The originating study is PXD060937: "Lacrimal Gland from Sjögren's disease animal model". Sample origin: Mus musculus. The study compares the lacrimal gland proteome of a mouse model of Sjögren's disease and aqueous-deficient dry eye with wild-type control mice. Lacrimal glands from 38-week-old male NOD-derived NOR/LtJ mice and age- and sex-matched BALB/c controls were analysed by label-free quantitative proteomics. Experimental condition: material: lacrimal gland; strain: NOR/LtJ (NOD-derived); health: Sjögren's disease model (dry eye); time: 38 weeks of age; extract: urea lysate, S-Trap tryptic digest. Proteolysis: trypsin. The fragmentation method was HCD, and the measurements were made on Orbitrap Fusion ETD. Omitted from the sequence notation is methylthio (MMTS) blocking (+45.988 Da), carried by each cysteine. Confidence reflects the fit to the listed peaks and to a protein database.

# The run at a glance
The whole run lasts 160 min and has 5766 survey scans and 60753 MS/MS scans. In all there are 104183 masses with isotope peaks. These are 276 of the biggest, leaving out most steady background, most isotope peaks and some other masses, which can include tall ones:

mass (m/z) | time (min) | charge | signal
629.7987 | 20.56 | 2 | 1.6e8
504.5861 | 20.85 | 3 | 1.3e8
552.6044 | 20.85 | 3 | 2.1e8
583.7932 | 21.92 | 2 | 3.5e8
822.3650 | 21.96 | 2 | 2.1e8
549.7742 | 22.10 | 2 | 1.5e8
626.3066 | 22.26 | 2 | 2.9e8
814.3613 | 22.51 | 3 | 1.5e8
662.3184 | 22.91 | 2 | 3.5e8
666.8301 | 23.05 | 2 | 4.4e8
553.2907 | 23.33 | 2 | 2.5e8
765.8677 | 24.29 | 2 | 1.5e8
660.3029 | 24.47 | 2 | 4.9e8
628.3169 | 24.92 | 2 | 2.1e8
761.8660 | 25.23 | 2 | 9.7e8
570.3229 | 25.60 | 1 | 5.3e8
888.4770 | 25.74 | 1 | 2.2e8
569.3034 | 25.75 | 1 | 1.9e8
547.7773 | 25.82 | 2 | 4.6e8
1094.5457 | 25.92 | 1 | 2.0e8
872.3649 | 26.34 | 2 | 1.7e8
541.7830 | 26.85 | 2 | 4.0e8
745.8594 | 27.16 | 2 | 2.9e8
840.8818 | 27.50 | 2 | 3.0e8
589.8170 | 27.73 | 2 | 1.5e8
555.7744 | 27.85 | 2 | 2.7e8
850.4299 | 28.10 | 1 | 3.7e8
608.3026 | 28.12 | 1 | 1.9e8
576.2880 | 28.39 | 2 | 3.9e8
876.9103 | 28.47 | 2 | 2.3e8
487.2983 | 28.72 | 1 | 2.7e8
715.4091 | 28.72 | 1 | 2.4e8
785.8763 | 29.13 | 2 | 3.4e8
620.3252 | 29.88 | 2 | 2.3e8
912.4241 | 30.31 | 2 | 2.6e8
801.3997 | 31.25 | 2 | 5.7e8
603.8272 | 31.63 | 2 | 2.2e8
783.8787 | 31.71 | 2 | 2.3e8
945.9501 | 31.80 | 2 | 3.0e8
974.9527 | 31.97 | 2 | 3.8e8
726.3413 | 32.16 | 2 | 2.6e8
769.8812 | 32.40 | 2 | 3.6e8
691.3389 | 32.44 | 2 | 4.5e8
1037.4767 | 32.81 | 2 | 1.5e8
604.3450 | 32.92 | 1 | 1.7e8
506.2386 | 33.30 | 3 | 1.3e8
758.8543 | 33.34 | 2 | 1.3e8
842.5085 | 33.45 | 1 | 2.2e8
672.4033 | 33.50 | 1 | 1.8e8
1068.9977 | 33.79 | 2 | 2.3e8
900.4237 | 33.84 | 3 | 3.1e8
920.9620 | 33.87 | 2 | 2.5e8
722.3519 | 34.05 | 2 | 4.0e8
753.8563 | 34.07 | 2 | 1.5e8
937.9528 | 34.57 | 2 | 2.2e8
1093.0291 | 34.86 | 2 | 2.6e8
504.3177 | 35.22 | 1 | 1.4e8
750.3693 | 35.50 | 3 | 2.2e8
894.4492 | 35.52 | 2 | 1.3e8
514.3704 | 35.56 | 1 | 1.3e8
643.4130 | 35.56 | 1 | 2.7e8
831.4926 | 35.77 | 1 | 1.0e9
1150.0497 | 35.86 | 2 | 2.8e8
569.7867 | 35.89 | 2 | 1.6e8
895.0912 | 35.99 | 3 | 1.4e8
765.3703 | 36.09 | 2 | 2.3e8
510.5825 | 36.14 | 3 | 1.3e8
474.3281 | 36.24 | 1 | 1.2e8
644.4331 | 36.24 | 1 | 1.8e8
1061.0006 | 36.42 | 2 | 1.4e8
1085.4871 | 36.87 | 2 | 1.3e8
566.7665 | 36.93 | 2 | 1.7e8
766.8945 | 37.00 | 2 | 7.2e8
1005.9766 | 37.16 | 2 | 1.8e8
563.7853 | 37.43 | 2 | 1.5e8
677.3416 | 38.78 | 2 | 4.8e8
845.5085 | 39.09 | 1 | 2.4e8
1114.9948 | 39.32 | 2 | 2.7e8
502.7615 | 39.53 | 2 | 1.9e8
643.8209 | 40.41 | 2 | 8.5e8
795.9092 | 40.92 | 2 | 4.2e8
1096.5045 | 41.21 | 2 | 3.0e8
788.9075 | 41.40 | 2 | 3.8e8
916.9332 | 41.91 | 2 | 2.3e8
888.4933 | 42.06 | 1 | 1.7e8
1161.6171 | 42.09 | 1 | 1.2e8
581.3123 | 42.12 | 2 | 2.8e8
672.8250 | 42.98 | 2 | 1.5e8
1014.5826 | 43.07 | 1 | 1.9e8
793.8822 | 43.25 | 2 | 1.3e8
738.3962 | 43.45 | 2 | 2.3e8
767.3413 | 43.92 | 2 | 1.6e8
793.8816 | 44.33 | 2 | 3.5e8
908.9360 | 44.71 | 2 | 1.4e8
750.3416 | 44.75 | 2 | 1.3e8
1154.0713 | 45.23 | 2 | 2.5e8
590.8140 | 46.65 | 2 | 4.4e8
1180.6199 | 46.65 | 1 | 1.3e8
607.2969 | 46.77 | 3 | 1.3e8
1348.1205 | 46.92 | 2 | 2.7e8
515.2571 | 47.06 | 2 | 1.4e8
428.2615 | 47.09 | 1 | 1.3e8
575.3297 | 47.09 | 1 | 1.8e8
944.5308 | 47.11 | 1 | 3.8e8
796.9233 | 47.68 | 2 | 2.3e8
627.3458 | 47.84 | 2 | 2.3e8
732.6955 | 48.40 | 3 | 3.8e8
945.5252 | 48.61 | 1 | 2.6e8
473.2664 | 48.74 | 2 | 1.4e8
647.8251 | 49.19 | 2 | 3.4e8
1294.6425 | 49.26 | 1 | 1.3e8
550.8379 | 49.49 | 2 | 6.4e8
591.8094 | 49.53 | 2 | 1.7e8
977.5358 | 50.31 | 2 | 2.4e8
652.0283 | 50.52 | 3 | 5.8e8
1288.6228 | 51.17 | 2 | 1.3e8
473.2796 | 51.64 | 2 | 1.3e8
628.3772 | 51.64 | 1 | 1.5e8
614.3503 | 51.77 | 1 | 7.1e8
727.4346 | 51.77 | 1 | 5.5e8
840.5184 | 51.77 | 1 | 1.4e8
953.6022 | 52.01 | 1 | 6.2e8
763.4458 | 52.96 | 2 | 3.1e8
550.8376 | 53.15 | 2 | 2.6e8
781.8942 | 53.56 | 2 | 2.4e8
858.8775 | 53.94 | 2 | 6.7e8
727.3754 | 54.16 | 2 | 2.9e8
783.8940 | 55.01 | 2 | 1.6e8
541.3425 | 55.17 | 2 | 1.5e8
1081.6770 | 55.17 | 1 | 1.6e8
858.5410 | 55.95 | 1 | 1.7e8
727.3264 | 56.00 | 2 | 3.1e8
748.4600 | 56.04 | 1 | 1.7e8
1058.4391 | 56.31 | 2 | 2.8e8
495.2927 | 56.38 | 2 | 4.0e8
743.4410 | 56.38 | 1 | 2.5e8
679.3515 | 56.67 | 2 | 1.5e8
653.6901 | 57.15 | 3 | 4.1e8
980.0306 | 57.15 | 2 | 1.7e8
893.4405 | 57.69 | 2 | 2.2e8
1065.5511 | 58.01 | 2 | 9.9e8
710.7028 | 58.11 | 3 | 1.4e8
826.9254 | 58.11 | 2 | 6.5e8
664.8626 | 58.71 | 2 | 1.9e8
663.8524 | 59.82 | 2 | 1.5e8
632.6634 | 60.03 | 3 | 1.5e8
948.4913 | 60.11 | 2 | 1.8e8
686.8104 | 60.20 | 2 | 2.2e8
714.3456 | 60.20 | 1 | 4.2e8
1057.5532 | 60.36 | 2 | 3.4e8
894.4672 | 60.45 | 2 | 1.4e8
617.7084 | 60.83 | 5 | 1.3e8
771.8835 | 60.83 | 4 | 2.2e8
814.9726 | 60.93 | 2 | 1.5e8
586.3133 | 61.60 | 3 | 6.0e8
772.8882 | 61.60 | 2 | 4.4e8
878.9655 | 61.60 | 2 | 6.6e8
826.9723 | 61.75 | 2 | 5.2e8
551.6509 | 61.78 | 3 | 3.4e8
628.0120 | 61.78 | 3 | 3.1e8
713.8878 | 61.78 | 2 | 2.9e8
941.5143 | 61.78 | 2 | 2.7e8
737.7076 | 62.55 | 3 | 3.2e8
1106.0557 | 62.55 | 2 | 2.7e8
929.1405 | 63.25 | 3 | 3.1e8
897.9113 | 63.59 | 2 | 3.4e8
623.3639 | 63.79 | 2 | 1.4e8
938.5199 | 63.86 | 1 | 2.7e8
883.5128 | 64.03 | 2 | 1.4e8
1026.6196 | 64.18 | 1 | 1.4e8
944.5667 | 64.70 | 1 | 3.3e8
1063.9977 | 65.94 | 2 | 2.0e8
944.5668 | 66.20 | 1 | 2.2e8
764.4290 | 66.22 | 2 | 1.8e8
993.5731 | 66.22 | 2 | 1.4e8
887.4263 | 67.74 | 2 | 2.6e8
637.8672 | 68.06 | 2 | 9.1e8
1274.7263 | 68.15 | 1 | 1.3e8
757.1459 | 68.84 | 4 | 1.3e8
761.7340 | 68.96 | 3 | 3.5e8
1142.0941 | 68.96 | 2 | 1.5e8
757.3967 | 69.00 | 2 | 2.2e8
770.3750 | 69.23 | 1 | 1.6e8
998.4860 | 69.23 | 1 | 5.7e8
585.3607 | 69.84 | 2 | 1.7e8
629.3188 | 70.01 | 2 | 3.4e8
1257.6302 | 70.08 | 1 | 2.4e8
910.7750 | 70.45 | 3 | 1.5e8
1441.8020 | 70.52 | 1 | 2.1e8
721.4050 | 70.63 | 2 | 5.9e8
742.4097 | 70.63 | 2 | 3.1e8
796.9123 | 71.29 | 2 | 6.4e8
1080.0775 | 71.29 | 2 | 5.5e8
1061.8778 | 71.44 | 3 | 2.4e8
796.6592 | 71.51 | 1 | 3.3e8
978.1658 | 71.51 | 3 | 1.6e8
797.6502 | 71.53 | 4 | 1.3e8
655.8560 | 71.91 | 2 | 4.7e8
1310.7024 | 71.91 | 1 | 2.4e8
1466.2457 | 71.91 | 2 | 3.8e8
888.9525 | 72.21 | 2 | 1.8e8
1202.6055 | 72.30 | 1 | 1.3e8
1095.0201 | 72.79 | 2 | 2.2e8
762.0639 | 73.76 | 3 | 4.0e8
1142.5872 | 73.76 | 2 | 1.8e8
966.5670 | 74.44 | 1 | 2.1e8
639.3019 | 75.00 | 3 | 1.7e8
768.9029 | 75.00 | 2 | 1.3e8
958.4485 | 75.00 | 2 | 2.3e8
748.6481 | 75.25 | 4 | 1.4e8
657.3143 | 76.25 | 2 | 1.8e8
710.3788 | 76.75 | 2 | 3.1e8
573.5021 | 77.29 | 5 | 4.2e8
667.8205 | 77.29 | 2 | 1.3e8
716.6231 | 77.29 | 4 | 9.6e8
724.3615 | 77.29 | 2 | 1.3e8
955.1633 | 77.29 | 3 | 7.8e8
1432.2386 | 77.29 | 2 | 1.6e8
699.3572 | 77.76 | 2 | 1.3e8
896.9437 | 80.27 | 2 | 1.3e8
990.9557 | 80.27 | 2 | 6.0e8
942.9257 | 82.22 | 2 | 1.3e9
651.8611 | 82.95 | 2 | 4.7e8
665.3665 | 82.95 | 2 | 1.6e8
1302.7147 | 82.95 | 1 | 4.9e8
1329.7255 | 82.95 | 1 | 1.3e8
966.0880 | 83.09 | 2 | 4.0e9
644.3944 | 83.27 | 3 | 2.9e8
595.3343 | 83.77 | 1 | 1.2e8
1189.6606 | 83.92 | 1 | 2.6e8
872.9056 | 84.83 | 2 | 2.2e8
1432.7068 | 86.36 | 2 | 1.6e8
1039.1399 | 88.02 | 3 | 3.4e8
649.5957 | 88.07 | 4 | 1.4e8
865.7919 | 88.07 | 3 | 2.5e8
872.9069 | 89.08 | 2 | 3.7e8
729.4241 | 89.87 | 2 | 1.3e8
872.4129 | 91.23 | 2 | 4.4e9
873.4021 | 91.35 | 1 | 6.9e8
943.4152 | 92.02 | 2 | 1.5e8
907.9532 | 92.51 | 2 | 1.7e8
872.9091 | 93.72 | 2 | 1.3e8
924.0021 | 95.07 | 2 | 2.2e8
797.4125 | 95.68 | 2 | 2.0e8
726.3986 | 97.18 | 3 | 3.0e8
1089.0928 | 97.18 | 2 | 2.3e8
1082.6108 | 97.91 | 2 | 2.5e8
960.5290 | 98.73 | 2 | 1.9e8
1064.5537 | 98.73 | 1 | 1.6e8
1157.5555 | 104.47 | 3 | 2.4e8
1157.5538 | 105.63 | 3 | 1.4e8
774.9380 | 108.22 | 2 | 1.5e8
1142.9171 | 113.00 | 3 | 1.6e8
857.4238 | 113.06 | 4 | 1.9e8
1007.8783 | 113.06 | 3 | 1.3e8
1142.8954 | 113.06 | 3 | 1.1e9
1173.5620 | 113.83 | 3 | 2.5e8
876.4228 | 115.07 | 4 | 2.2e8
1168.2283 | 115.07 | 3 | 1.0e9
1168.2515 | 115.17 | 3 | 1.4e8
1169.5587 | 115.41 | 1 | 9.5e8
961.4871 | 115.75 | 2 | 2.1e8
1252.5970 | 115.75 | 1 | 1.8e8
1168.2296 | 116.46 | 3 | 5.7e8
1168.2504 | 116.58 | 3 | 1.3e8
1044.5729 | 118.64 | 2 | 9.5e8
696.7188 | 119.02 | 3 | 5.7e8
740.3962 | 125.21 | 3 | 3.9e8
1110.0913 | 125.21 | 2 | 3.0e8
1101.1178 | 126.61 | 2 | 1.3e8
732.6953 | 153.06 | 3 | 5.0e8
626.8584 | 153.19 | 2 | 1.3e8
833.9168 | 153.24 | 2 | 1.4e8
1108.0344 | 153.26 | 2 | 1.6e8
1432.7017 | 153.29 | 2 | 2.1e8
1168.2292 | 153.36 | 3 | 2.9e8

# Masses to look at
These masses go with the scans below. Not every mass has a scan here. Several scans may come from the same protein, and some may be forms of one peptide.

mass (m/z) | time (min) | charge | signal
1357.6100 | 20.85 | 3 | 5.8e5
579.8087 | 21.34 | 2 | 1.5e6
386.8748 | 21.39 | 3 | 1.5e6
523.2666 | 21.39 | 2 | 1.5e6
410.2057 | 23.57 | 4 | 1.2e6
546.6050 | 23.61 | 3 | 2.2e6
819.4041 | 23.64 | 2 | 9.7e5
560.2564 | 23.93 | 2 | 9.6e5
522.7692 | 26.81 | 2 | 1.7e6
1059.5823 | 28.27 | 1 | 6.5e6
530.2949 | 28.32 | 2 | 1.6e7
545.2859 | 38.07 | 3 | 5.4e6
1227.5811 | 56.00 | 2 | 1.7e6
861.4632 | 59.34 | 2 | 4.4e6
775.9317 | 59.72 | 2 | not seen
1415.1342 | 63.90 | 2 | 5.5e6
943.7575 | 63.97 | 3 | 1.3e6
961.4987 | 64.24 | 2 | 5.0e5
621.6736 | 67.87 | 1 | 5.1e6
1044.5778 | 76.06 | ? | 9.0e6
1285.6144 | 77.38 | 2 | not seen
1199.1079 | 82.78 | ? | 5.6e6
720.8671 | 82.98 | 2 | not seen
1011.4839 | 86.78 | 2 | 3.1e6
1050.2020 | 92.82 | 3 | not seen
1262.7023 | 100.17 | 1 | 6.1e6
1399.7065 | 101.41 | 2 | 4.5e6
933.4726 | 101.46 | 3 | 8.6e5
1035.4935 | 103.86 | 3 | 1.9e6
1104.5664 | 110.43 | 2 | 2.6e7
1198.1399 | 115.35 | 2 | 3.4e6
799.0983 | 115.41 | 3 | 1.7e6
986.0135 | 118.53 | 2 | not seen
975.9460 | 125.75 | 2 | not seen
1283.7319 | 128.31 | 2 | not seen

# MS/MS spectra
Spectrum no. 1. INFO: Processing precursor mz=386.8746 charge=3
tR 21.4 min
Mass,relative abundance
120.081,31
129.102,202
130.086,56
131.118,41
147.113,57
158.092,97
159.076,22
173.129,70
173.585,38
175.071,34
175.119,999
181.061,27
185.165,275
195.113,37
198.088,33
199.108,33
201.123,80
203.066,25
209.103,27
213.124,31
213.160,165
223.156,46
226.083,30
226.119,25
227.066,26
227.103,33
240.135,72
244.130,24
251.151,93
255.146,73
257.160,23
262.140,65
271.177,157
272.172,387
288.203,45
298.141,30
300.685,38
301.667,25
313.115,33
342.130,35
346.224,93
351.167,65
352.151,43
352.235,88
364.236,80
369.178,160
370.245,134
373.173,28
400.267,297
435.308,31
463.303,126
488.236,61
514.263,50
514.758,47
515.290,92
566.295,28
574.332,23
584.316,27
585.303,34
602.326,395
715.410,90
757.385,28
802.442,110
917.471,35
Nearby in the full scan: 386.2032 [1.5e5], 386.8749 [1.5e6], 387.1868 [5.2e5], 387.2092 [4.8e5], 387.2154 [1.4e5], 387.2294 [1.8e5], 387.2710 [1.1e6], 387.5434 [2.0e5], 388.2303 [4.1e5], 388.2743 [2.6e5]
Putative peptide: IQDSLSDKPR
Certainty: 99%
From: Serum paraoxonase/lactonase 3 (Pon3, Q62087)
Peak assignments: 175.12 y1+, 272.17 y2+, 400.27 y3+, 515.29 y4+, 602.33 y5+, 301.67 y5++, 715.41 y6+, 802.44 y7+, 917.47 y8+, 158.09 y1-NH3+, 255.15 y2-NH3+, 584.32 y5-H2O+, 585.30 y5-NH3+, 514.26 y9-H2O++, 514.76 y9-NH3++, 173.13 int SL-CO, 175.07 int DS-CO, 201.12 int SL, 203.07 int DS, 244.13 int DK

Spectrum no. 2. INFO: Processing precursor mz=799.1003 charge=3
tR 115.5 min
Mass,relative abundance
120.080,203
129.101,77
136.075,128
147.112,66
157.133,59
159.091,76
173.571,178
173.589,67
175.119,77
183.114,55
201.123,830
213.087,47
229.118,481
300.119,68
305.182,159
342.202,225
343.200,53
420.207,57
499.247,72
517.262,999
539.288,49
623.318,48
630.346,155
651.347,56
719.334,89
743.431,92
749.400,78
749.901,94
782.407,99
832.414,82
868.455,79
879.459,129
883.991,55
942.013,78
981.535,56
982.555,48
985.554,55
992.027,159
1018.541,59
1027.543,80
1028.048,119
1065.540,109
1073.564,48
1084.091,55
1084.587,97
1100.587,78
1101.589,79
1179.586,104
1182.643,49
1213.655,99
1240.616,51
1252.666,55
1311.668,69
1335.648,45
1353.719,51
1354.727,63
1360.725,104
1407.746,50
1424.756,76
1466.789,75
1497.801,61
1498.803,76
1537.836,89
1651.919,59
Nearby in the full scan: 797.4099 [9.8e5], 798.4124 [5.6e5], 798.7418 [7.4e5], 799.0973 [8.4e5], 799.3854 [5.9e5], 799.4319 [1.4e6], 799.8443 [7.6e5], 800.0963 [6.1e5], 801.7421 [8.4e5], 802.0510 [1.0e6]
Putative peptide: DILATN(deam)GVIHFIDELLIPDSAK
Certainty: 95%
From: Transforming growth factor-beta-induced protein ig-h3 (Tgfbi, P82198)
Peak assignments: 147.11 y1+, 305.18 y3+, 420.21 y4+, 517.26 y5+, 630.35 y6+, 743.43 y7+, 985.55 y9+, 1100.59 y10+, 1213.66 y11+, 1360.73 y12+, 1497.80 y13+, 749.40 y13++, 883.99 y16++, 992.03 y18++, 1027.54 y19++, 1084.09 y20++, 229.12 b2+, 342.20 b3+, 129.10 y1-H2O+, 499.25 y5-H2O+, 1018.54 y19-H2O++, 201.12 a2+, 213.09 int PD, 300.12 int PDS, 120.08 F immonium, 749.90 y13++ isotope, 1028.05 y19++ isotope, 1084.59 y20++ isotope, 1101.59 y10+ isotope, 1498.80 y13+ isotope

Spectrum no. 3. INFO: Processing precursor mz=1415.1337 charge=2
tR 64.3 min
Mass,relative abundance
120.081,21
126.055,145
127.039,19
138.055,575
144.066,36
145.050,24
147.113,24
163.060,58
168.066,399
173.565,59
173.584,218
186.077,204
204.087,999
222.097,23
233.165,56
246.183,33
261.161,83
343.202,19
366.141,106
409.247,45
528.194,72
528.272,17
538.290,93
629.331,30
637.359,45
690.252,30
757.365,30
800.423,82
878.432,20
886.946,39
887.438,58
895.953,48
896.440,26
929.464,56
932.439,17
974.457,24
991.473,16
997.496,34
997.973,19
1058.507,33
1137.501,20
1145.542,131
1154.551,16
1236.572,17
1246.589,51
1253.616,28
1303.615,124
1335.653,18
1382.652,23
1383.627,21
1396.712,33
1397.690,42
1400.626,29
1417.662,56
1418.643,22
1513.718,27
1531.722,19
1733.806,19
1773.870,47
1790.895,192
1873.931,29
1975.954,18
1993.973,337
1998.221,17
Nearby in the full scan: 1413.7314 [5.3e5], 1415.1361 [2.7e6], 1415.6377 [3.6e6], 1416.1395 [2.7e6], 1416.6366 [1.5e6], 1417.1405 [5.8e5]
Putative peptide: LFLNGTSEEYVEYVK with an N-glycan of about 1038 Da, composition not settled
Certainty: 90%
From: ABPA20 (Scgb1b20, E9PWZ2)
Peak assignments: 147.11 y1+, 246.18 y2+, 409.25 y3+, 538.29 y4+, 637.36 y5+, 800.42 y6+, 929.46 y7+, 1058.51 y8+, 1145.54 y9+, 1246.59 y10+, 1303.62 y11+, 1417.66 y12+, 261.16 b2+, 991.47 b9+, 1154.55 b10+, 1253.62 b11+, 1382.65 b12+, 1400.63 y12-NH3+, 1513.72 y13-NH3+, 757.37 y13-NH3++, 629.33 b6-NH3+, 974.46 b9-NH3+, 1137.50 b10-NH3+, 1236.57 b11-NH3+, 233.17 a2+, 138.06 HexNAc fragment, 144.07 HexNAc fragment, 168.07 HexNAc-2H2O, 186.08 HexNAc-H2O, 204.09 HexNAc, 366.14 HexHexNAc, 528.19 Hex2HexNAc, 895.95 Y0++, 997.50 Y1++, 1790.90 Y0+, 1993.97 Y1+, 120.08 F immonium

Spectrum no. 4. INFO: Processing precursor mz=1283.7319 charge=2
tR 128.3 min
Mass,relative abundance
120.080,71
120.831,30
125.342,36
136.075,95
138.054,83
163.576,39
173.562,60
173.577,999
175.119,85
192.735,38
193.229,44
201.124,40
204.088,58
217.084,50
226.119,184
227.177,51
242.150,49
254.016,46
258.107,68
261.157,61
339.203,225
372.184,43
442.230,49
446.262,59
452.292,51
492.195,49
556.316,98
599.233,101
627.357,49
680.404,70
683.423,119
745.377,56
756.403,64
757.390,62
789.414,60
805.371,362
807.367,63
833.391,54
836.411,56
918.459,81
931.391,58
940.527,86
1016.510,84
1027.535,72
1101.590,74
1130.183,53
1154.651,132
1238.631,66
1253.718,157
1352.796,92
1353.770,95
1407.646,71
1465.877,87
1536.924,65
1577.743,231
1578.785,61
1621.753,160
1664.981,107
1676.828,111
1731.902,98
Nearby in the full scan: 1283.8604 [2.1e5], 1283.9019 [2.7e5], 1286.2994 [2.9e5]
Putative peptide: ELQALYALQALVVTLEQPANLLR
Certainty: 98%
From: Eukaryotic translation initiation factor 4 gamma 1 (Eif4g1, Q6NZJ6)
Peak assignments: 175.12 y1+, 683.42 y6+, 940.53 y8+, 1154.65 y10+, 1253.72 y11+, 627.36 y11++, 1352.80 y12+, 1465.88 y13+, 1536.92 y14+, 1664.98 y15+, 442.23 b4+, 789.41 b7+, 1101.59 b10+, 136.08 Y immonium

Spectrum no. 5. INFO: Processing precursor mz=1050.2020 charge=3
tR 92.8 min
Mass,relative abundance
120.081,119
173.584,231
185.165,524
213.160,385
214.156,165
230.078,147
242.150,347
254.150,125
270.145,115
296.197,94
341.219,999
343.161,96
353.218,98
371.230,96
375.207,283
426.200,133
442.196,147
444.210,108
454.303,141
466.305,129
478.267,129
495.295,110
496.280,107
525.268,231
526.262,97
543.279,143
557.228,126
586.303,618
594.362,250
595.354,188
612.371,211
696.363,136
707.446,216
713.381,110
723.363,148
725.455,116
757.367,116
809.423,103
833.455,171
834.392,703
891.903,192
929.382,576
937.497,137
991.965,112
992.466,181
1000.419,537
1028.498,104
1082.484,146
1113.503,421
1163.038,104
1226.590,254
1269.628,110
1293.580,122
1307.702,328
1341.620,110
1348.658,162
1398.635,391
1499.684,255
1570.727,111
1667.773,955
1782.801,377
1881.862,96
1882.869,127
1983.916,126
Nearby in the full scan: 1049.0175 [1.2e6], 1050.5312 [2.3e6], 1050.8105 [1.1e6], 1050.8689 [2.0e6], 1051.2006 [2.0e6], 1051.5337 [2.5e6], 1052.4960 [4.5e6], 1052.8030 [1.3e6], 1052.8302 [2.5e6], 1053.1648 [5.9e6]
Putative peptide: VIQLGTLVDNLTVDPATGDILAGCHPNPMK
Certainty: 99%
From: Serum paraoxonase/lactonase 3 (Pon3, Q62087)
Peak assignments: 375.21 y3+, 586.30 y5+, 723.36 y6+, 929.38 y8+, 1000.42 y9+, 1113.50 y10+, 1226.59 y11+, 1341.62 y12+, 1398.64 y13+, 1499.68 y14+, 1570.73 y15+, 1667.77 y16+, 834.39 y16++, 1782.80 y17+, 891.90 y17++, 1881.86 y18+, 991.97 y19++, 1163.04 y22++, 213.16 b2+, 341.22 b3+, 454.30 b4+, 612.37 b6+, 725.46 b7+, 594.36 b6-H2O+, 707.45 b7-H2O+, 185.17 a2+, 214.16 int IQ-CO, 230.08 int DN, 242.15 int IQ, 270.15 int PAT, 343.16 int DNL, 371.23 int GTLV, 442.20 int PATGD, 444.21 int DNLT, 992.47 y19++ isotope, 1882.87 y18+ isotope

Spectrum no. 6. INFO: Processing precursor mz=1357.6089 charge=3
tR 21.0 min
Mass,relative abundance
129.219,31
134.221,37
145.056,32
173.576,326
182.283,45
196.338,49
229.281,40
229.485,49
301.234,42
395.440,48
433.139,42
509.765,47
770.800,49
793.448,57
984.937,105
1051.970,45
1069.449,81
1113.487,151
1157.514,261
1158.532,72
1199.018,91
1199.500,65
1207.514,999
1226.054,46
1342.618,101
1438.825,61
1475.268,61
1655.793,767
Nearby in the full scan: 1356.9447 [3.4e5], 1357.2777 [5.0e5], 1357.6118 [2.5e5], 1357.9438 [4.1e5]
Putative peptide: unidentified

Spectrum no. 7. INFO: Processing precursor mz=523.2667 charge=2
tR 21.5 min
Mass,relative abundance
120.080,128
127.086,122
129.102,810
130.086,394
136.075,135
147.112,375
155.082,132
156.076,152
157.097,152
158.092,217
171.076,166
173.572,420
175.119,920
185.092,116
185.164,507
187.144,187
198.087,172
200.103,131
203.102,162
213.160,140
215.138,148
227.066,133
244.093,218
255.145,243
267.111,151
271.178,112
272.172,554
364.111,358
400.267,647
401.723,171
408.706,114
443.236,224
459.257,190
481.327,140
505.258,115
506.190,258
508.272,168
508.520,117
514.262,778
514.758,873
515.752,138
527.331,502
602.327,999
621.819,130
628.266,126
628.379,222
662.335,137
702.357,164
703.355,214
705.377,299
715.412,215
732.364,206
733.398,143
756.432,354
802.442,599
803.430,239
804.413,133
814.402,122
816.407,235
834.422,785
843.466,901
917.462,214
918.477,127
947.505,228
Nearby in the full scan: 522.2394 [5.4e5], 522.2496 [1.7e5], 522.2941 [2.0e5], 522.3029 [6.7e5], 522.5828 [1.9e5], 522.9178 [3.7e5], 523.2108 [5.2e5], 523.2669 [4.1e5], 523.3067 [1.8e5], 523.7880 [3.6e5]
Against scan 1, this peptide measures about 113.08 Da lighter. The two peak together, so the shorter may have broken off the longer in the ion source. The peaks in common include scan 1's y1+, y2+, y3+, y5+, y6+, y7+ and y8+.
Putative peptide: QDSLSDKPR
Certainty: 99%
From: Serum paraoxonase/lactonase 3 (Pon3, Q62087)
Peak assignments: 175.12 y1+, 272.17 y2+, 400.27 y3+, 602.33 y5+, 715.41 y6+, 802.44 y7+, 401.72 y7++, 917.46 y8+, 244.09 b2+, 158.09 y1-NH3+, 255.15 y2-NH3+, 227.07 b2-NH3+, 514.26 parent-H2O++, 514.76 parent-NH3++

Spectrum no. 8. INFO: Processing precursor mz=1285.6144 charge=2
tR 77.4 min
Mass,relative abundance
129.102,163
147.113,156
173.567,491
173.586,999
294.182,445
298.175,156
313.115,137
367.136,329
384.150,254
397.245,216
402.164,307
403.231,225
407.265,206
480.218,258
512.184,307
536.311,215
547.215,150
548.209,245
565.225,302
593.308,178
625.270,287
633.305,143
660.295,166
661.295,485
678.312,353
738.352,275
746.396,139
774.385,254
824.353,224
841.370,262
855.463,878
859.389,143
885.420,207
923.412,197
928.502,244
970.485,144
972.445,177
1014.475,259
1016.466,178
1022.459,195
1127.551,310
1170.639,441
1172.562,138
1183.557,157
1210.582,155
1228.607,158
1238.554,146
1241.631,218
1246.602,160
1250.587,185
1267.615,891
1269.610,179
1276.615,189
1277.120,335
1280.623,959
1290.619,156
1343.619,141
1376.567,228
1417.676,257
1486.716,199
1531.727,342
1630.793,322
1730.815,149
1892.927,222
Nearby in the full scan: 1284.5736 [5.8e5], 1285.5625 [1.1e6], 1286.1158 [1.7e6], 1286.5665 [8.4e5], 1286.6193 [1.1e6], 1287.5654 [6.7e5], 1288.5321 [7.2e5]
Putative peptide: DNTAYLYVVNHPNMDSTVEIFK
Certainty: 99%
From: Serum paraoxonase/lactonase 3 (Pon3, Q62087)
Peak assignments: 147.11 y1+, 294.18 y2+, 407.27 y3+, 536.31 y4+, 1183.56 y10+, 1280.62 y11+, 1417.68 y12+, 1531.73 y13+, 1630.79 y14+, 1892.93 y16+, 402.16 b4+, 565.23 b5+, 678.31 b6+, 841.37 b7+, 1290.62 b11+, 129.10 y1-H2O+, 313.12 b3-H2O+, 384.15 b4-H2O+, 547.22 b5-H2O+, 660.30 b6-H2O+, 824.35 b7-NH3+, 923.41 b8-NH3+, 1276.62 parent-H2O++, 1277.12 parent-NH3++

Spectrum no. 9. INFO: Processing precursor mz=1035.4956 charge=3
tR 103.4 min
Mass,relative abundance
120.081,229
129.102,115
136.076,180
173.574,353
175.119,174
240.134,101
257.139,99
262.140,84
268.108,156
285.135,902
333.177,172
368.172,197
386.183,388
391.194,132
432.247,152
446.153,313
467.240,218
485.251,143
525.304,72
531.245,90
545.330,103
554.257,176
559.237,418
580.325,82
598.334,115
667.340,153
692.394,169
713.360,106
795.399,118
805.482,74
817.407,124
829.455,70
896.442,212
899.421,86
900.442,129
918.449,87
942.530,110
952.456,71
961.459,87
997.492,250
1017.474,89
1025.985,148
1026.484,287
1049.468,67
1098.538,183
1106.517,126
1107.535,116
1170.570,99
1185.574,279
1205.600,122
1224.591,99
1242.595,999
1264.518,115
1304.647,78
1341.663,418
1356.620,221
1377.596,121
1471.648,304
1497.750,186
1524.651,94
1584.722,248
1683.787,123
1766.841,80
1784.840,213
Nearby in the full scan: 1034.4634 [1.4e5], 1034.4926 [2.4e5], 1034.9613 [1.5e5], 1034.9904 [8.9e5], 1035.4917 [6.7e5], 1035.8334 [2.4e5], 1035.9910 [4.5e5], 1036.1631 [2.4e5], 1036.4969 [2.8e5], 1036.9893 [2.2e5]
Putative peptide: GCPAALPLSNLYETMGVVGSTTTQLYTDR
Certainty: 99%
From: Transforming growth factor-beta-induced protein ig-h3 (Tgfbi, P82198)
Peak assignments: 175.12 y1+, 391.19 y3+, 554.26 y4+, 667.34 y5+, 795.40 y6+, 896.44 y7+, 997.49 y8+, 1098.54 y9+, 1185.57 y10+, 1242.60 y11+, 1341.66 y12+, 1497.75 y14+, 446.15 b5+, 559.24 b6+, 1224.59 y11-H2O+, 531.25 a6+, 240.13 int PAA, 525.30 int PLSNL, 136.08 Y immonium
Probable second peptide in the scan: FHTVIDGECSEIFLVADK (2+), giving 262.14 y2+, 285.14 b2+, 333.18 y3+, 386.18 b3+, 432.25 y4+, 485.25 b4+, 545.33 y5+, 598.33 b5+, 692.39 y6+, 713.36 b6+, 805.48 y7+, 899.42 b8+, 1356.62 y12+, 1471.65 y13+, 1524.65 b13+, 1584.72 y14+, 1683.79 y15+, 1784.84 y16+

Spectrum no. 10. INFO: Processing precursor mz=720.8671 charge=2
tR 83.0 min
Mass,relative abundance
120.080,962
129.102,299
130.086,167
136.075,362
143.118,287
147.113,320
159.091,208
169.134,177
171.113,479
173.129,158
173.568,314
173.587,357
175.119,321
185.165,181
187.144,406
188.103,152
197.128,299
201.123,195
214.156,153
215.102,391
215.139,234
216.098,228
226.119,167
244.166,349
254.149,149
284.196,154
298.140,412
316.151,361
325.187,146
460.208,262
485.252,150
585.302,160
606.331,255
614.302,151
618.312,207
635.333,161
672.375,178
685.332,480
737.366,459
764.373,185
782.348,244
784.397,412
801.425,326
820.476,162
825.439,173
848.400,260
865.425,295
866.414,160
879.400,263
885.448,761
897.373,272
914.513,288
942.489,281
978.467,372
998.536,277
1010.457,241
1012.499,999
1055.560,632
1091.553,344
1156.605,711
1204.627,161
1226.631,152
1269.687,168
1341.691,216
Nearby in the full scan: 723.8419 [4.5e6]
Putative peptide: VDTIFQMMNTLK
Certainty: 99%
From: Caspase-1 (Casp1, P29452)
Peak assignments: 147.11 y1+, 606.33 y5+, 737.37 y6+, 865.43 y7+, 1012.50 y8+, 1226.63 y10+, 215.10 b2+, 316.15 b3+, 129.10 y1-H2O+, 130.09 y1-NH3+, 848.40 y7-NH3+, 298.14 b3-H2O+, 120.08 F immonium
Probable second peptide in the scan: VALTGLTVAEYFR (2+), giving 171.11 b2+, 175.12 y1+, 284.20 b3+, 485.25 y3+, 685.33 y5+, 784.40 y6+, 885.45 y7+, 998.54 y8+, 1156.61 y10+, 1269.69 y11+

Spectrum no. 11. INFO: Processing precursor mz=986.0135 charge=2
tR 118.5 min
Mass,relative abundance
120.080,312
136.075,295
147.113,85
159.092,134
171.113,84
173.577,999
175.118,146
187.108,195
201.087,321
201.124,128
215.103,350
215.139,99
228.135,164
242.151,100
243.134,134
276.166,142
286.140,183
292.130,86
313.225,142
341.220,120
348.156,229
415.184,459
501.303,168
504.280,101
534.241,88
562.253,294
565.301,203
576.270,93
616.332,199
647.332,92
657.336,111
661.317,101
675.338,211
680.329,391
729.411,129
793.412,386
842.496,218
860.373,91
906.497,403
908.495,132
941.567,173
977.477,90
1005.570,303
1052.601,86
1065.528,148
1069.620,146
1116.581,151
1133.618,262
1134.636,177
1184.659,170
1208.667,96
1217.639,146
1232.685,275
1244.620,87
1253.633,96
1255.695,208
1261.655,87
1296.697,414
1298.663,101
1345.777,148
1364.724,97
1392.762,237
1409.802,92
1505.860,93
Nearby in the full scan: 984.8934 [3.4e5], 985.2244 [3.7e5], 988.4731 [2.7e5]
Putative peptide: DVAEFLYQVLIDSM(ox)ALK
Certainty: 99%
From: Signal recognition particle receptor subunit beta (Srprb, P47758)
Peak assignments: 147.11 y1+, 565.30 y5+, 680.33 y6+, 793.41 y7+, 906.50 y8+, 1005.57 y9+, 1133.62 y10+, 1296.70 y11+, 215.10 b2+, 286.14 b3+, 415.18 b4+, 562.25 b5+, 675.34 b6+, 1065.53 b9+, 313.23 y3-H2O+, 501.30 y5-CH4SO+, 616.33 y6-CH4SO+, 729.41 y7-CH4SO+, 842.50 y8-CH4SO+, 941.57 y9-CH4SO+, 1069.62 y10-CH4SO+, 1232.69 y11-CH4SO+, 1345.78 y12-CH4SO+, 1392.76 y12-NH3+, 187.11 a2+, 171.11 int VA, 201.09 int AE, 228.14 int QV, 292.13 int YQ, 341.22 int QVL, 348.16 int AEF, 504.28 int LYQV, 120.08 F immonium, 136.08 Y immonium

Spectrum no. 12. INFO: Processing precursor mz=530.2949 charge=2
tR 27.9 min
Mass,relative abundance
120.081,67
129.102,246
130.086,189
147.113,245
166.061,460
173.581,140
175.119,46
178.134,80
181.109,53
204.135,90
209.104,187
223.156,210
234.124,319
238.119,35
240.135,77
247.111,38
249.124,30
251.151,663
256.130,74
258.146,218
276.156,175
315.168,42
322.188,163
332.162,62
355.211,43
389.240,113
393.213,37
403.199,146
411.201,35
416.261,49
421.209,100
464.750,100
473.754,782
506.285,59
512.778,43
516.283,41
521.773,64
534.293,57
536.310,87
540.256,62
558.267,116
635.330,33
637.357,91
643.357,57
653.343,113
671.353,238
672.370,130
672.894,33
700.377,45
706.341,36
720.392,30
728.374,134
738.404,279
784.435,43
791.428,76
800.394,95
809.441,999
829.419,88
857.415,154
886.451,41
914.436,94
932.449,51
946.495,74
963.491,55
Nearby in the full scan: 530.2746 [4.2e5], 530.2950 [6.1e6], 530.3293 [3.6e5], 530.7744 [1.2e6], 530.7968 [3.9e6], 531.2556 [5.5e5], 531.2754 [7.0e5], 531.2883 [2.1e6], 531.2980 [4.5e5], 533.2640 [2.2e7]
Putative peptide: IHATTFIEK
Certainty: 99%
From: ABPA20 (Scgb1b20, E9PWZ2)
Peak assignments: 147.11 y1+, 276.16 y2+, 389.24 y3+, 536.31 y4+, 637.36 y5+, 738.40 y6+, 809.44 y7+, 946.50 y8+, 473.75 y8++, 251.15 b2+, 322.19 b3+, 671.35 b6+, 784.44 b7+, 129.10 y1-H2O+, 130.09 y1-NH3+, 258.15 y2-H2O+, 720.39 y6-H2O+, 791.43 y7-H2O+, 464.75 y8-H2O++, 653.34 b6-H2O+, 223.16 a2+, 643.36 a6+, 181.11 int HA-CO, 209.10 int HA, 249.12 int TF, 411.20 int HATT, 421.21 int ATTF, 120.08 F immonium

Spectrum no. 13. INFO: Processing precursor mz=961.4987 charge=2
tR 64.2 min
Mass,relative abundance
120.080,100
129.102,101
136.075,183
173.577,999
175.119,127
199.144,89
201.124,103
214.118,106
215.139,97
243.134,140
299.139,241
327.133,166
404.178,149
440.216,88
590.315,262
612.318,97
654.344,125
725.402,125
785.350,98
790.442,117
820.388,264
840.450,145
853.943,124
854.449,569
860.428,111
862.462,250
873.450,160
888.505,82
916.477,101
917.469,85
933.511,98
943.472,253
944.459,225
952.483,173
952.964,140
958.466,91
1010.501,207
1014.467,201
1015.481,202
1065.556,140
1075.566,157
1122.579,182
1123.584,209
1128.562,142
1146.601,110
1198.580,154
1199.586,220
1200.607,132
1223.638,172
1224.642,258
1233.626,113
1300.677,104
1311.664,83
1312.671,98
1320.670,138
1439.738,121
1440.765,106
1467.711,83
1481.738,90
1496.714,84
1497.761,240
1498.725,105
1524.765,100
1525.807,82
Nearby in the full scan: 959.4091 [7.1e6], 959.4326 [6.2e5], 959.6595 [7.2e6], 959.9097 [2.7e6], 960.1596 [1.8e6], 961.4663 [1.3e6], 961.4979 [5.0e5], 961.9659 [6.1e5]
Putative peptide: VVAQGFSSAN(deam)GITVSLDQK
Certainty: 90%
From: Serum paraoxonase/lactonase 3 (Pon3, Q62087)
Peak assignments: 590.32 y5+, 790.44 y7+, 1075.57 y10+, 1146.60 y11+, 1320.67 y13+, 1467.71 y14+, 1524.77 y15+, 199.14 b2+, 1233.63 b13+, 129.10 y1-H2O+, 944.46 b10-H2O+, 952.48 parent-H2O++, 120.08 F immonium

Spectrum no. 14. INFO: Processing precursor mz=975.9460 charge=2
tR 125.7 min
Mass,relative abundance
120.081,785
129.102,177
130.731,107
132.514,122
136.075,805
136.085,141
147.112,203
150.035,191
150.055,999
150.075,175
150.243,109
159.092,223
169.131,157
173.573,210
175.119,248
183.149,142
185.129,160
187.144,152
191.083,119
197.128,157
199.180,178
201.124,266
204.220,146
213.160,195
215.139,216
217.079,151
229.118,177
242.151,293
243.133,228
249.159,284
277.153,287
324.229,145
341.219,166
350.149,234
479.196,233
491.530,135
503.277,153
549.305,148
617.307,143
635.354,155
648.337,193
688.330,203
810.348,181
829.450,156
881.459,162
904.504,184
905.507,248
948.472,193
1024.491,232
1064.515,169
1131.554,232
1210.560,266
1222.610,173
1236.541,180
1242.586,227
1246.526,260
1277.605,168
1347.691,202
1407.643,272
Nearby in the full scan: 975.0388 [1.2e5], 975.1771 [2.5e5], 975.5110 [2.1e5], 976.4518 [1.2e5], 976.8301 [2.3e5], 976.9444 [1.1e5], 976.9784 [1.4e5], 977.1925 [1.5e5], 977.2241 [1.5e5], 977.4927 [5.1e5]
Putative peptide: no confident match

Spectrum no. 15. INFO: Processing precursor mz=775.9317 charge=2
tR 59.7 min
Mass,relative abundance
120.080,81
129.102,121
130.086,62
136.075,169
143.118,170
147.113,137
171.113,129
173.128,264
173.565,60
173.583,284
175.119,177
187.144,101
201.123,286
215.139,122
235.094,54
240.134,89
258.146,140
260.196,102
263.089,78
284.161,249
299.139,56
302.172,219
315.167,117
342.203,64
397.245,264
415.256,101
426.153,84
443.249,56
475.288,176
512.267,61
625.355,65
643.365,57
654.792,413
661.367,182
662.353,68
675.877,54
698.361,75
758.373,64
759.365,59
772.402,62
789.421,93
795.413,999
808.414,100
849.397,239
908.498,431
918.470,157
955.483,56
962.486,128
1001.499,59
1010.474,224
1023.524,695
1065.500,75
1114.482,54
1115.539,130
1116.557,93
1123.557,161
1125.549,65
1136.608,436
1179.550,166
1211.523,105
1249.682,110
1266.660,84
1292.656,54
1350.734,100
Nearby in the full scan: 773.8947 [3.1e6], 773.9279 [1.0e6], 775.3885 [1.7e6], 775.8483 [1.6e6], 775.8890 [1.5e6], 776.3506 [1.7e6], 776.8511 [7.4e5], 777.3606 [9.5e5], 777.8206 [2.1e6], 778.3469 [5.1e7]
Putative peptide: SLTLIDLPGHESLR
Certainty: 99%
From: Signal recognition particle receptor subunit beta (Srprb, P47758)
Peak assignments: 175.12 y1+, 698.36 y6+, 795.41 y7+, 908.50 y8+, 1023.52 y9+, 512.27 y9++, 1136.61 y10+, 1249.68 y11+, 625.36 y11++, 1350.73 y12+, 675.88 y12++, 201.12 b2+, 302.17 b3+, 415.26 b4+, 643.37 b6+, 284.16 b3-H2O+, 397.25 b4-H2O+, 173.13 a2+, 187.14 int LT-CO, 215.14 int LT, 342.20 int LID, 443.25 int TLID

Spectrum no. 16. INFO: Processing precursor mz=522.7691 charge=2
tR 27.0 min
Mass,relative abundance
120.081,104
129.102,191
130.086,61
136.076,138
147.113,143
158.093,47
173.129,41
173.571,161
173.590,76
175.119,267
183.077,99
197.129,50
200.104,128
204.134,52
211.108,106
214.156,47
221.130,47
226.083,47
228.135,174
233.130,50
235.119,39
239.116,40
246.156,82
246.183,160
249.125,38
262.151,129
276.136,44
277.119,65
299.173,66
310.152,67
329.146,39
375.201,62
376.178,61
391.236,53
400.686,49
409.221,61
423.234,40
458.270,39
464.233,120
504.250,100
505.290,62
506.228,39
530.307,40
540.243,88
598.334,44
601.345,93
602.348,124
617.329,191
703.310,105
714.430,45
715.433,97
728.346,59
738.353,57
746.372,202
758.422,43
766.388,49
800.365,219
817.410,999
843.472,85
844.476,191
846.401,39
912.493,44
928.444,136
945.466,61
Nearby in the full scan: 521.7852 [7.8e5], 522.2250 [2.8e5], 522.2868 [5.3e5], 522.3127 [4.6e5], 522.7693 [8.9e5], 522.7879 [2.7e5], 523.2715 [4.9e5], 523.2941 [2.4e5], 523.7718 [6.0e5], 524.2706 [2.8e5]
Putative peptide: VQAELEEAR
Certainty: 99%
From: Lamin-B2 (Lmnb2, P21619)
Peak assignments: 175.12 y1+, 246.16 y2+, 375.20 y3+, 504.25 y4+, 617.33 y5+, 746.37 y6+, 817.41 y7+, 945.47 y8+, 228.14 b2+, 299.17 b3+, 158.09 y1-NH3+, 928.44 y8-NH3+, 464.23 y8-H2O++, 211.11 b2-NH3+, 200.10 int QA, 329.15 int QAE

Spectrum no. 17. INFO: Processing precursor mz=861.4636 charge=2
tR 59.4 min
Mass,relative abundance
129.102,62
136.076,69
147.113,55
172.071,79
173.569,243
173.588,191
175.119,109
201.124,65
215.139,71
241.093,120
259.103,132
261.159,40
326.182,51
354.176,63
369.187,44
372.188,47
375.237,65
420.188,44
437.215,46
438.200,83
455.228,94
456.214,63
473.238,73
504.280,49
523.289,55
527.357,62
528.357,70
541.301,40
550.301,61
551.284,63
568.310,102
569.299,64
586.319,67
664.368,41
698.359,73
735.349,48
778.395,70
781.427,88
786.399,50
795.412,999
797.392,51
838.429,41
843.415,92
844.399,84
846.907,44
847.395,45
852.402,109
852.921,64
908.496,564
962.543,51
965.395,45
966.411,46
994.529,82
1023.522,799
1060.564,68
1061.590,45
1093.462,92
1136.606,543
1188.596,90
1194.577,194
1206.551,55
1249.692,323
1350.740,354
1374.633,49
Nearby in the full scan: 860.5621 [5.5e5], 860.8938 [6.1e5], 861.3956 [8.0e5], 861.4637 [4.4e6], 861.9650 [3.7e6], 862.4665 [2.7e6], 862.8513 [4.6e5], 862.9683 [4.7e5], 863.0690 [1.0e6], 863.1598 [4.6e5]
Relative to scan 15, this peptide measures about 171.06 Da heavier. Recurring here: that scan's y1+, y6+, y7+, y8+, y9+, y10+, y11+ and y12+. Moved by the same mass: scan 15's b2+ to 372.19 (b4+ here), b3+ to 473.24 (b5+ here), b4+ to 586.32 (b6+ here).
Putative peptide: GNSLTLIDLPGHESLR
Certainty: 99%
From: Signal recognition particle receptor subunit beta (Srprb, P47758)
Peak assignments: 175.12 y1+, 375.24 y3+, 504.28 y4+, 698.36 y6+, 795.41 y7+, 908.50 y8+, 1023.52 y9+, 1136.61 y10+, 1249.69 y11+, 1350.74 y12+, 172.07 b2+, 259.10 b3+, 372.19 b4+, 473.24 b5+, 586.32 b6+, 241.09 b3-H2O+, 354.18 b4-H2O+, 455.23 b5-H2O+, 456.21 b5-NH3+, 568.31 b6-H2O+, 569.30 b6-NH3+, 201.12 int SL, 215.14 int LT

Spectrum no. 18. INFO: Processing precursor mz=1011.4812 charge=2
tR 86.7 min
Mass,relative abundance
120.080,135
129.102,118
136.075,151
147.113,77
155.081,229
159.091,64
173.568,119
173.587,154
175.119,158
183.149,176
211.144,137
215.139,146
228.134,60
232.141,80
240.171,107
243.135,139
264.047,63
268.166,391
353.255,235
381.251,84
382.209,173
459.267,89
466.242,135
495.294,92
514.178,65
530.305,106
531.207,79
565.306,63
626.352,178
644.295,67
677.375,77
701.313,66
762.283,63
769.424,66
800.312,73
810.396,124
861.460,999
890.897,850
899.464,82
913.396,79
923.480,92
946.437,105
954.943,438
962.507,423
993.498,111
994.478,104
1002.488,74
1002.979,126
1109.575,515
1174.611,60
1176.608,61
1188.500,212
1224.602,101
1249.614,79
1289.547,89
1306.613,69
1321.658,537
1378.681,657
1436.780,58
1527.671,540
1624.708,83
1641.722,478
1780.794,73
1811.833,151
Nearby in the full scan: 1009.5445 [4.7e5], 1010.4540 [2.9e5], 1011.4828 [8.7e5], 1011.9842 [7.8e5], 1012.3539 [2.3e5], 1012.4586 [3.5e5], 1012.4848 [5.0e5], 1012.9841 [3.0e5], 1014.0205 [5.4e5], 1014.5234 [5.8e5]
Putative peptide: LPGINCGPDFTPSFANLGR
Certainty: 99%
From: Eukaryotic translation initiation factor 4 gamma 1 (Eif4g1, Q6NZJ6)
Peak assignments: 175.12 y1+, 232.14 y2+, 459.27 y4+, 530.31 y5+, 677.38 y6+, 861.46 y8+, 962.51 y9+, 1109.58 y10+, 1224.60 y11+, 1321.66 y12+, 1378.68 y13+, 1527.67 y14+, 1641.72 y15+, 1811.83 y17+, 954.94 y18++, 211.14 b2+, 268.17 b3+, 381.25 b4+, 495.29 b5+, 644.30 b6+, 701.31 b7+, 913.40 b9+, 1624.71 y15-NH3+, 946.44 y18-NH3++, 183.15 a2+, 240.17 a3+, 353.26 a4+, 1002.49 parent-H2O++, 1002.98 parent-NH3++, 155.08 int PG, 228.13 int IN, 264.05 int NC, 382.21 int PGIN, 531.21 int PGINC, 120.08 F immonium

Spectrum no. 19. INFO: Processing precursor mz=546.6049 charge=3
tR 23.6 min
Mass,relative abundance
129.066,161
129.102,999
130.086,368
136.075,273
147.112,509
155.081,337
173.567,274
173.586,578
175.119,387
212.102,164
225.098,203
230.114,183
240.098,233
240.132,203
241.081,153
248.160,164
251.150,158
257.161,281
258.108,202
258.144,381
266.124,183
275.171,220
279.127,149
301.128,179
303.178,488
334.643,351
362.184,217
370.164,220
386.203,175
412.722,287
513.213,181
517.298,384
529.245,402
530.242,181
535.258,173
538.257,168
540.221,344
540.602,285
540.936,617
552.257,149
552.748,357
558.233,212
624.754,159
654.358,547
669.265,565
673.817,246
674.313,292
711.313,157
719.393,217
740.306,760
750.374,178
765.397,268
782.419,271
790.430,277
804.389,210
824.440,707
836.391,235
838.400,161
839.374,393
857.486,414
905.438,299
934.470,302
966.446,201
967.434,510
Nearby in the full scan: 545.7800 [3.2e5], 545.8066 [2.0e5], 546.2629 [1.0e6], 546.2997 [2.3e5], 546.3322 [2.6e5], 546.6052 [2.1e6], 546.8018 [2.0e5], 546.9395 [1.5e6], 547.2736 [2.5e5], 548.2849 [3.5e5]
Putative peptide: QEYHQAVQHLEQK
Certainty: 99%
From: Nucleobindin-2 (Nucb2, P81117)
Peak assignments: 147.11 y1+, 275.17 y2+, 517.30 y4+, 654.36 y5+, 782.42 y6+, 258.11 b2+, 558.23 b4+, 129.10 y1-H2O+, 130.09 y1-NH3+, 257.16 y2-H2O+, 258.14 y2-NH3+, 386.20 y3-H2O+, 765.40 y6-NH3+, 240.10 b2-H2O+, 241.08 b2-NH3+, 540.22 b4-H2O+, 669.27 b5-NH3+, 334.64 b5-H2O++, 740.31 b6-NH3+, 370.16 b6-H2O++, 839.37 b7-NH3+, 966.45 b8-H2O+, 967.43 b8-NH3+, 552.26 b9-H2O++, 552.75 b9-NH3++, 673.82 b11-NH3++, 230.11 a2+, 540.60 parent-H2O+++, 540.94 parent-NH3+++, 251.15 int HL, 266.12 int HQ, 301.13 int YH, 136.08 Y immonium, 674.31 b11-NH3++ isotope

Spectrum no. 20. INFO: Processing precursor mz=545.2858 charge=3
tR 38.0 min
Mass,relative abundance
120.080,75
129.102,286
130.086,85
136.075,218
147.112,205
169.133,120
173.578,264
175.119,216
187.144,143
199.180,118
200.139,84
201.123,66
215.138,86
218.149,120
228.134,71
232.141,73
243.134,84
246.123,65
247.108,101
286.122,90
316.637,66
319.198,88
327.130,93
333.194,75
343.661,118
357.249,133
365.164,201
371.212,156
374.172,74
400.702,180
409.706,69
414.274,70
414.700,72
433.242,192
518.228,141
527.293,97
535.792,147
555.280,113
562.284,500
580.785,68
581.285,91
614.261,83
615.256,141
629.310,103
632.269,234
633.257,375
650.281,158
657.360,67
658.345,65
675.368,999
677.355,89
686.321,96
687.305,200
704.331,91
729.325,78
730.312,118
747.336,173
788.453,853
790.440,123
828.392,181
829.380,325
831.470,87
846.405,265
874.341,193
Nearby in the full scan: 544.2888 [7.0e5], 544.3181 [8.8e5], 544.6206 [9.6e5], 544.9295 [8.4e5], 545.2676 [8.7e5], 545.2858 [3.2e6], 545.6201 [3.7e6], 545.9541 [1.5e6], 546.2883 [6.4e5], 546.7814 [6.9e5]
Putative peptide: QYKDDPVILENTAK
Certainty: 99%
From: ABPA20 (Scgb1b20, E9PWZ2)
Peak assignments: 147.11 y1+, 218.15 y2+, 319.20 y3+, 433.24 y4+, 562.28 y5+, 675.37 y6+, 788.45 y7+, 650.28 b5+, 747.34 b6+, 374.17 b6++, 846.41 b7+, 129.10 y1-H2O+, 130.09 y1-NH3+, 200.14 y2-H2O+, 201.12 y2-NH3+, 657.36 y6-H2O+, 658.35 y6-NH3+, 518.23 b4-NH3+, 632.27 b5-H2O+, 633.26 b5-NH3+, 316.64 b5-H2O++, 729.33 b6-H2O+, 730.31 b6-NH3+, 365.16 b6-H2O++, 828.39 b7-H2O+, 829.38 b7-NH3+, 414.70 b7-H2O++, 215.14 int LE-CO, 243.13 int LE, 136.08 Y immonium

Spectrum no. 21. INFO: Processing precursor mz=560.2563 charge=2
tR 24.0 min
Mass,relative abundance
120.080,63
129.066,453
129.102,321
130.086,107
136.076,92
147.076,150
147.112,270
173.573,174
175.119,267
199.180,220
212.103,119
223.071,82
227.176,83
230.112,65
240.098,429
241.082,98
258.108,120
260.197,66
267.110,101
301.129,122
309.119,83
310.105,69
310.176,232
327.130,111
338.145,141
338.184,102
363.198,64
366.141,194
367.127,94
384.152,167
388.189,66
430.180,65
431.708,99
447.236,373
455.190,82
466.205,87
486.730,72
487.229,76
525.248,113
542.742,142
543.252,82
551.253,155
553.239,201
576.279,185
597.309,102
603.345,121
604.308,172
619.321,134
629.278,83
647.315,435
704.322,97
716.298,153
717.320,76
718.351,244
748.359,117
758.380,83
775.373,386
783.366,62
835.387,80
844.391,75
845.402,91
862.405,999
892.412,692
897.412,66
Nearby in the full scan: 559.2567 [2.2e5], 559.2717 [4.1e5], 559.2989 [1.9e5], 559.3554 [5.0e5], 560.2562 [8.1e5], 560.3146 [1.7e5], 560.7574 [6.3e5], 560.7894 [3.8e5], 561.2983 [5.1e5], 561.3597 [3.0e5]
Putative peptide: EQSGAAEHYK
Certainty: 99%
From: H-2 class I histocompatibility antigen, D-B alpha chain (H2-D1, P01899)
Peak assignments: 147.11 y1+, 310.18 y2+, 447.24 y3+, 576.28 y4+, 647.32 y5+, 718.35 y6+, 775.37 y7+, 388.19 y7++, 862.41 y8+, 431.71 y8++, 258.11 b2+, 129.10 y1-H2O+, 130.09 y1-NH3+, 844.39 y8-H2O+, 486.73 y9-H2O++, 240.10 b2-H2O+, 241.08 b2-NH3+, 327.13 b3-H2O+, 384.15 b4-H2O+, 455.19 b5-H2O+, 230.11 a2+, 551.25 parent-H2O++, 129.07 int GA, 267.11 int EH, 301.13 int HY, 338.15 int AEH, 136.08 Y immonium, 487.23 y9-H2O++ isotope

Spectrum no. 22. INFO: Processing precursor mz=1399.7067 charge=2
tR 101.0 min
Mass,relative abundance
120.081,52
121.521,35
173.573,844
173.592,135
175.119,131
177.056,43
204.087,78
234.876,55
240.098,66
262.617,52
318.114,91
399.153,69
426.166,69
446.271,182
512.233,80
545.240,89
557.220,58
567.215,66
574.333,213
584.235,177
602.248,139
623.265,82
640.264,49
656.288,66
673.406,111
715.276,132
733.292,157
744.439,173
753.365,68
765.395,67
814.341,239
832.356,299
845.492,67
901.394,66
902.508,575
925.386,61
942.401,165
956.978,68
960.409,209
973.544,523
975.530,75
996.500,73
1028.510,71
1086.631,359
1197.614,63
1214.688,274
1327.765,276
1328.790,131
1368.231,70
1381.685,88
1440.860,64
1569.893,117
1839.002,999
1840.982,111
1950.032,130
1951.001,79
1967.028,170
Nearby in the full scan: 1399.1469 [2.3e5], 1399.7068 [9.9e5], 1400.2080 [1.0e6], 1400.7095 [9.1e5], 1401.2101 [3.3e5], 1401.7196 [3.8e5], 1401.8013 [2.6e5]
Putative peptide: GTEQGEMVQPGDEILQLAGTAVQGLTR
Certainty: 99%
From: Pro-interleukin-16 (Il16, O54824)
Peak assignments: 175.12 y1+, 446.27 y4+, 574.33 y5+, 673.41 y6+, 744.44 y7+, 845.49 y8+, 902.51 y9+, 973.54 y10+, 1086.63 y11+, 1214.69 y12+, 1327.77 y13+, 1440.86 y14+, 1569.89 y15+, 1839.00 y18+, 1967.03 y19+, 602.25 b6+, 733.29 b7+, 832.36 b8+, 960.41 b9+, 1950.03 y19-NH3+, 975.53 y19-NH3++, 399.15 b4-NH3+, 584.24 b6-H2O+, 715.28 b7-H2O+, 814.34 b8-H2O+, 942.40 b9-H2O+, 318.11 int GEM, 512.23 int PGDEI

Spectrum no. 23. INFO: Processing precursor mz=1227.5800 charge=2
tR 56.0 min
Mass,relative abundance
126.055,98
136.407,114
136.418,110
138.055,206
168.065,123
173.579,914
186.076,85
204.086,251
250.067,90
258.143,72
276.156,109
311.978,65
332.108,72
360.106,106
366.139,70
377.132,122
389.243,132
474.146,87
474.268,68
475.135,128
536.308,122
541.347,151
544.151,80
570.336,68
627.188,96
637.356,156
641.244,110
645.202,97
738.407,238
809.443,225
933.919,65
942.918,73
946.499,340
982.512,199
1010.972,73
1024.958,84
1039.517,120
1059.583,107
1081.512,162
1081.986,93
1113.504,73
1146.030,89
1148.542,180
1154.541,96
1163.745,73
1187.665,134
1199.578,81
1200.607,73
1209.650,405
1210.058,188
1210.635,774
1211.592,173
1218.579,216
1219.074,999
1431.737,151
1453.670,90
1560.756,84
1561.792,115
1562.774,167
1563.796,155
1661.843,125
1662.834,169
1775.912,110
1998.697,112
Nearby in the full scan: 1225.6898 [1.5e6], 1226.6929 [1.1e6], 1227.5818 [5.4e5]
Compared with scan 12, this peptide measures about 1394.57 Da heavier. The peaks in common include that scan's y2+, y3+, y4+, y5+, y6+, y7+ and y8+.
Putative peptide: QCVDSTLTEEDKIHATTFIEK
Certainty: 99%
From: ABPA20 (Scgb1b20, E9PWZ2)
Peak assignments: 276.16 y2+, 389.24 y3+, 536.31 y4+, 637.36 y5+, 738.41 y6+, 809.44 y7+, 946.50 y8+, 1059.58 y9+, 1431.74 y12+, 1661.84 y14+, 1039.52 y18++, 377.13 b3+, 1154.54 b20++, 258.14 y2-H2O+, 360.11 b3-NH3+, 474.15 b4-H2O+, 475.14 b4-NH3+, 1024.96 b18-NH3++, 250.07 a2+, 1218.58 parent-H2O++, 1219.07 parent-NH3++, 1662.83 y14+ isotope

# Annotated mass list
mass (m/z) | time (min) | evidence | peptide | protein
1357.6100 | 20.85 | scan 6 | unlabelled | -
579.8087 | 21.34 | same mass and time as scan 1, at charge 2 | IQDSLSDKPR | Pon3
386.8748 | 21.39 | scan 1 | IQDSLSDKPR | Pon3
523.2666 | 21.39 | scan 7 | QDSLSDKPR | Pon3
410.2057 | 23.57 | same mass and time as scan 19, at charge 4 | QEYHQAVQHLEQK | Nucb2
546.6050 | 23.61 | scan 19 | QEYHQAVQHLEQK | Nucb2
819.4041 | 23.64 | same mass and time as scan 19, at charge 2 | QEYHQAVQHLEQK | Nucb2
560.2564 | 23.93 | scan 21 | EQSGAAEHYK | H2-D1
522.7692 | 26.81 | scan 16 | VQAELEEAR | Lmnb2
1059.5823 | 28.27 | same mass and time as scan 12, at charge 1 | IHATTFIEK | Scgb1b20
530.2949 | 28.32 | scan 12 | IHATTFIEK | Scgb1b20
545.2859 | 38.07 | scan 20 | QYKDDPVILENTAK | Scgb1b20
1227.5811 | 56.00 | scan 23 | QCVDSTLTEEDKIHATTFIEK | Scgb1b20
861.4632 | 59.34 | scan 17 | GNSLTLIDLPGHESLR | Srprb
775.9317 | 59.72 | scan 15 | SLTLIDLPGHESLR | Srprb
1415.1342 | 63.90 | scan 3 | LFLNGTSEEYVEYVK with an N-glycan of about 1038 Da, composition not settled | Scgb1b20
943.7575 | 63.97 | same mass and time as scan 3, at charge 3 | LFLNGTSEEYVEYVK plus an N-glycan near 1038 Da; its composition is open | Scgb1b20
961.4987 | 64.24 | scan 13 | VVAQGFSSAN(deam)GITVSLDQK | Pon3
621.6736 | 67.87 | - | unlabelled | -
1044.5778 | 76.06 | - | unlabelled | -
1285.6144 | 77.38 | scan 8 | DNTAYLYVVNHPNMDSTVEIFK | Pon3
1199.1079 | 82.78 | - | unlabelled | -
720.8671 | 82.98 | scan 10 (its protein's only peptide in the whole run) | VDTIFQMMNTLK | Casp1 (rests on one peptide)
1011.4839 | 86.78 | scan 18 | LPGINCGPDFTPSFANLGR | Eif4g1
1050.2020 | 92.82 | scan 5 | VIQLGTLVDNLTVDPATGDILAGCHPNPMK | Pon3
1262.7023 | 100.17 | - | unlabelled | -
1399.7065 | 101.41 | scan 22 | GTEQGEMVQPGDEILQLAGTAVQGLTR | Il16
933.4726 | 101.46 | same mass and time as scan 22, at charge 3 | GTEQGEMVQPGDEILQLAGTAVQGLTR | Il16
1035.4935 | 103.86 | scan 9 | GCPAALPLSNLYETMGVVGSTTTQLYTDR | Tgfbi
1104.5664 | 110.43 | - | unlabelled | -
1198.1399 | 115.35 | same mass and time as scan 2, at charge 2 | DILATN(deam)GVIHFIDELLIPDSAK | Tgfbi
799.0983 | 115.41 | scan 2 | DILATN(deam)GVIHFIDELLIPDSAK | Tgfbi
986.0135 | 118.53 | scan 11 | DVAEFLYQVLIDSM(ox)ALK | Srprb
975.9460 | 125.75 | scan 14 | unlabelled | -
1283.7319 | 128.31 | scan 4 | ELQALYALQALVVTLEQPANLLR | Eif4g1

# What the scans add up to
- Scans 1, 5, 7, 8 and 13: 5 peptides of Serum paraoxonase/lactonase 3 (Pon3, Q62087). These scans cover residues 123-144, 214-232, 260-289 and 306-315 of its 354 residues.
- Scans 2 and 9: 2 peptides of Transforming growth factor-beta-induced protein ig-h3 (Tgfbi, P82198). These scans cover residues 96-124 and 356-377 of its 683 residues.
- Scans 3, 12, 20 and 23: 4 peptides of ABPA20 (Scgb1b20, E9PWZ2). These scans cover residues 35-63 and 66-86 of its 93 residues.
- Scans 4 and 18: 2 peptides of Eukaryotic translation initiation factor 4 gamma 1 (Eif4g1, Q6NZJ6). These scans cover residues 661-679 and 1521-1543 of its 1600 residues.
- Scans 11, 15 and 17: 3 peptides of Signal recognition particle receptor subunit beta (Srprb, P47758). These scans cover residues 108-123 and 152-168 of its 269 residues.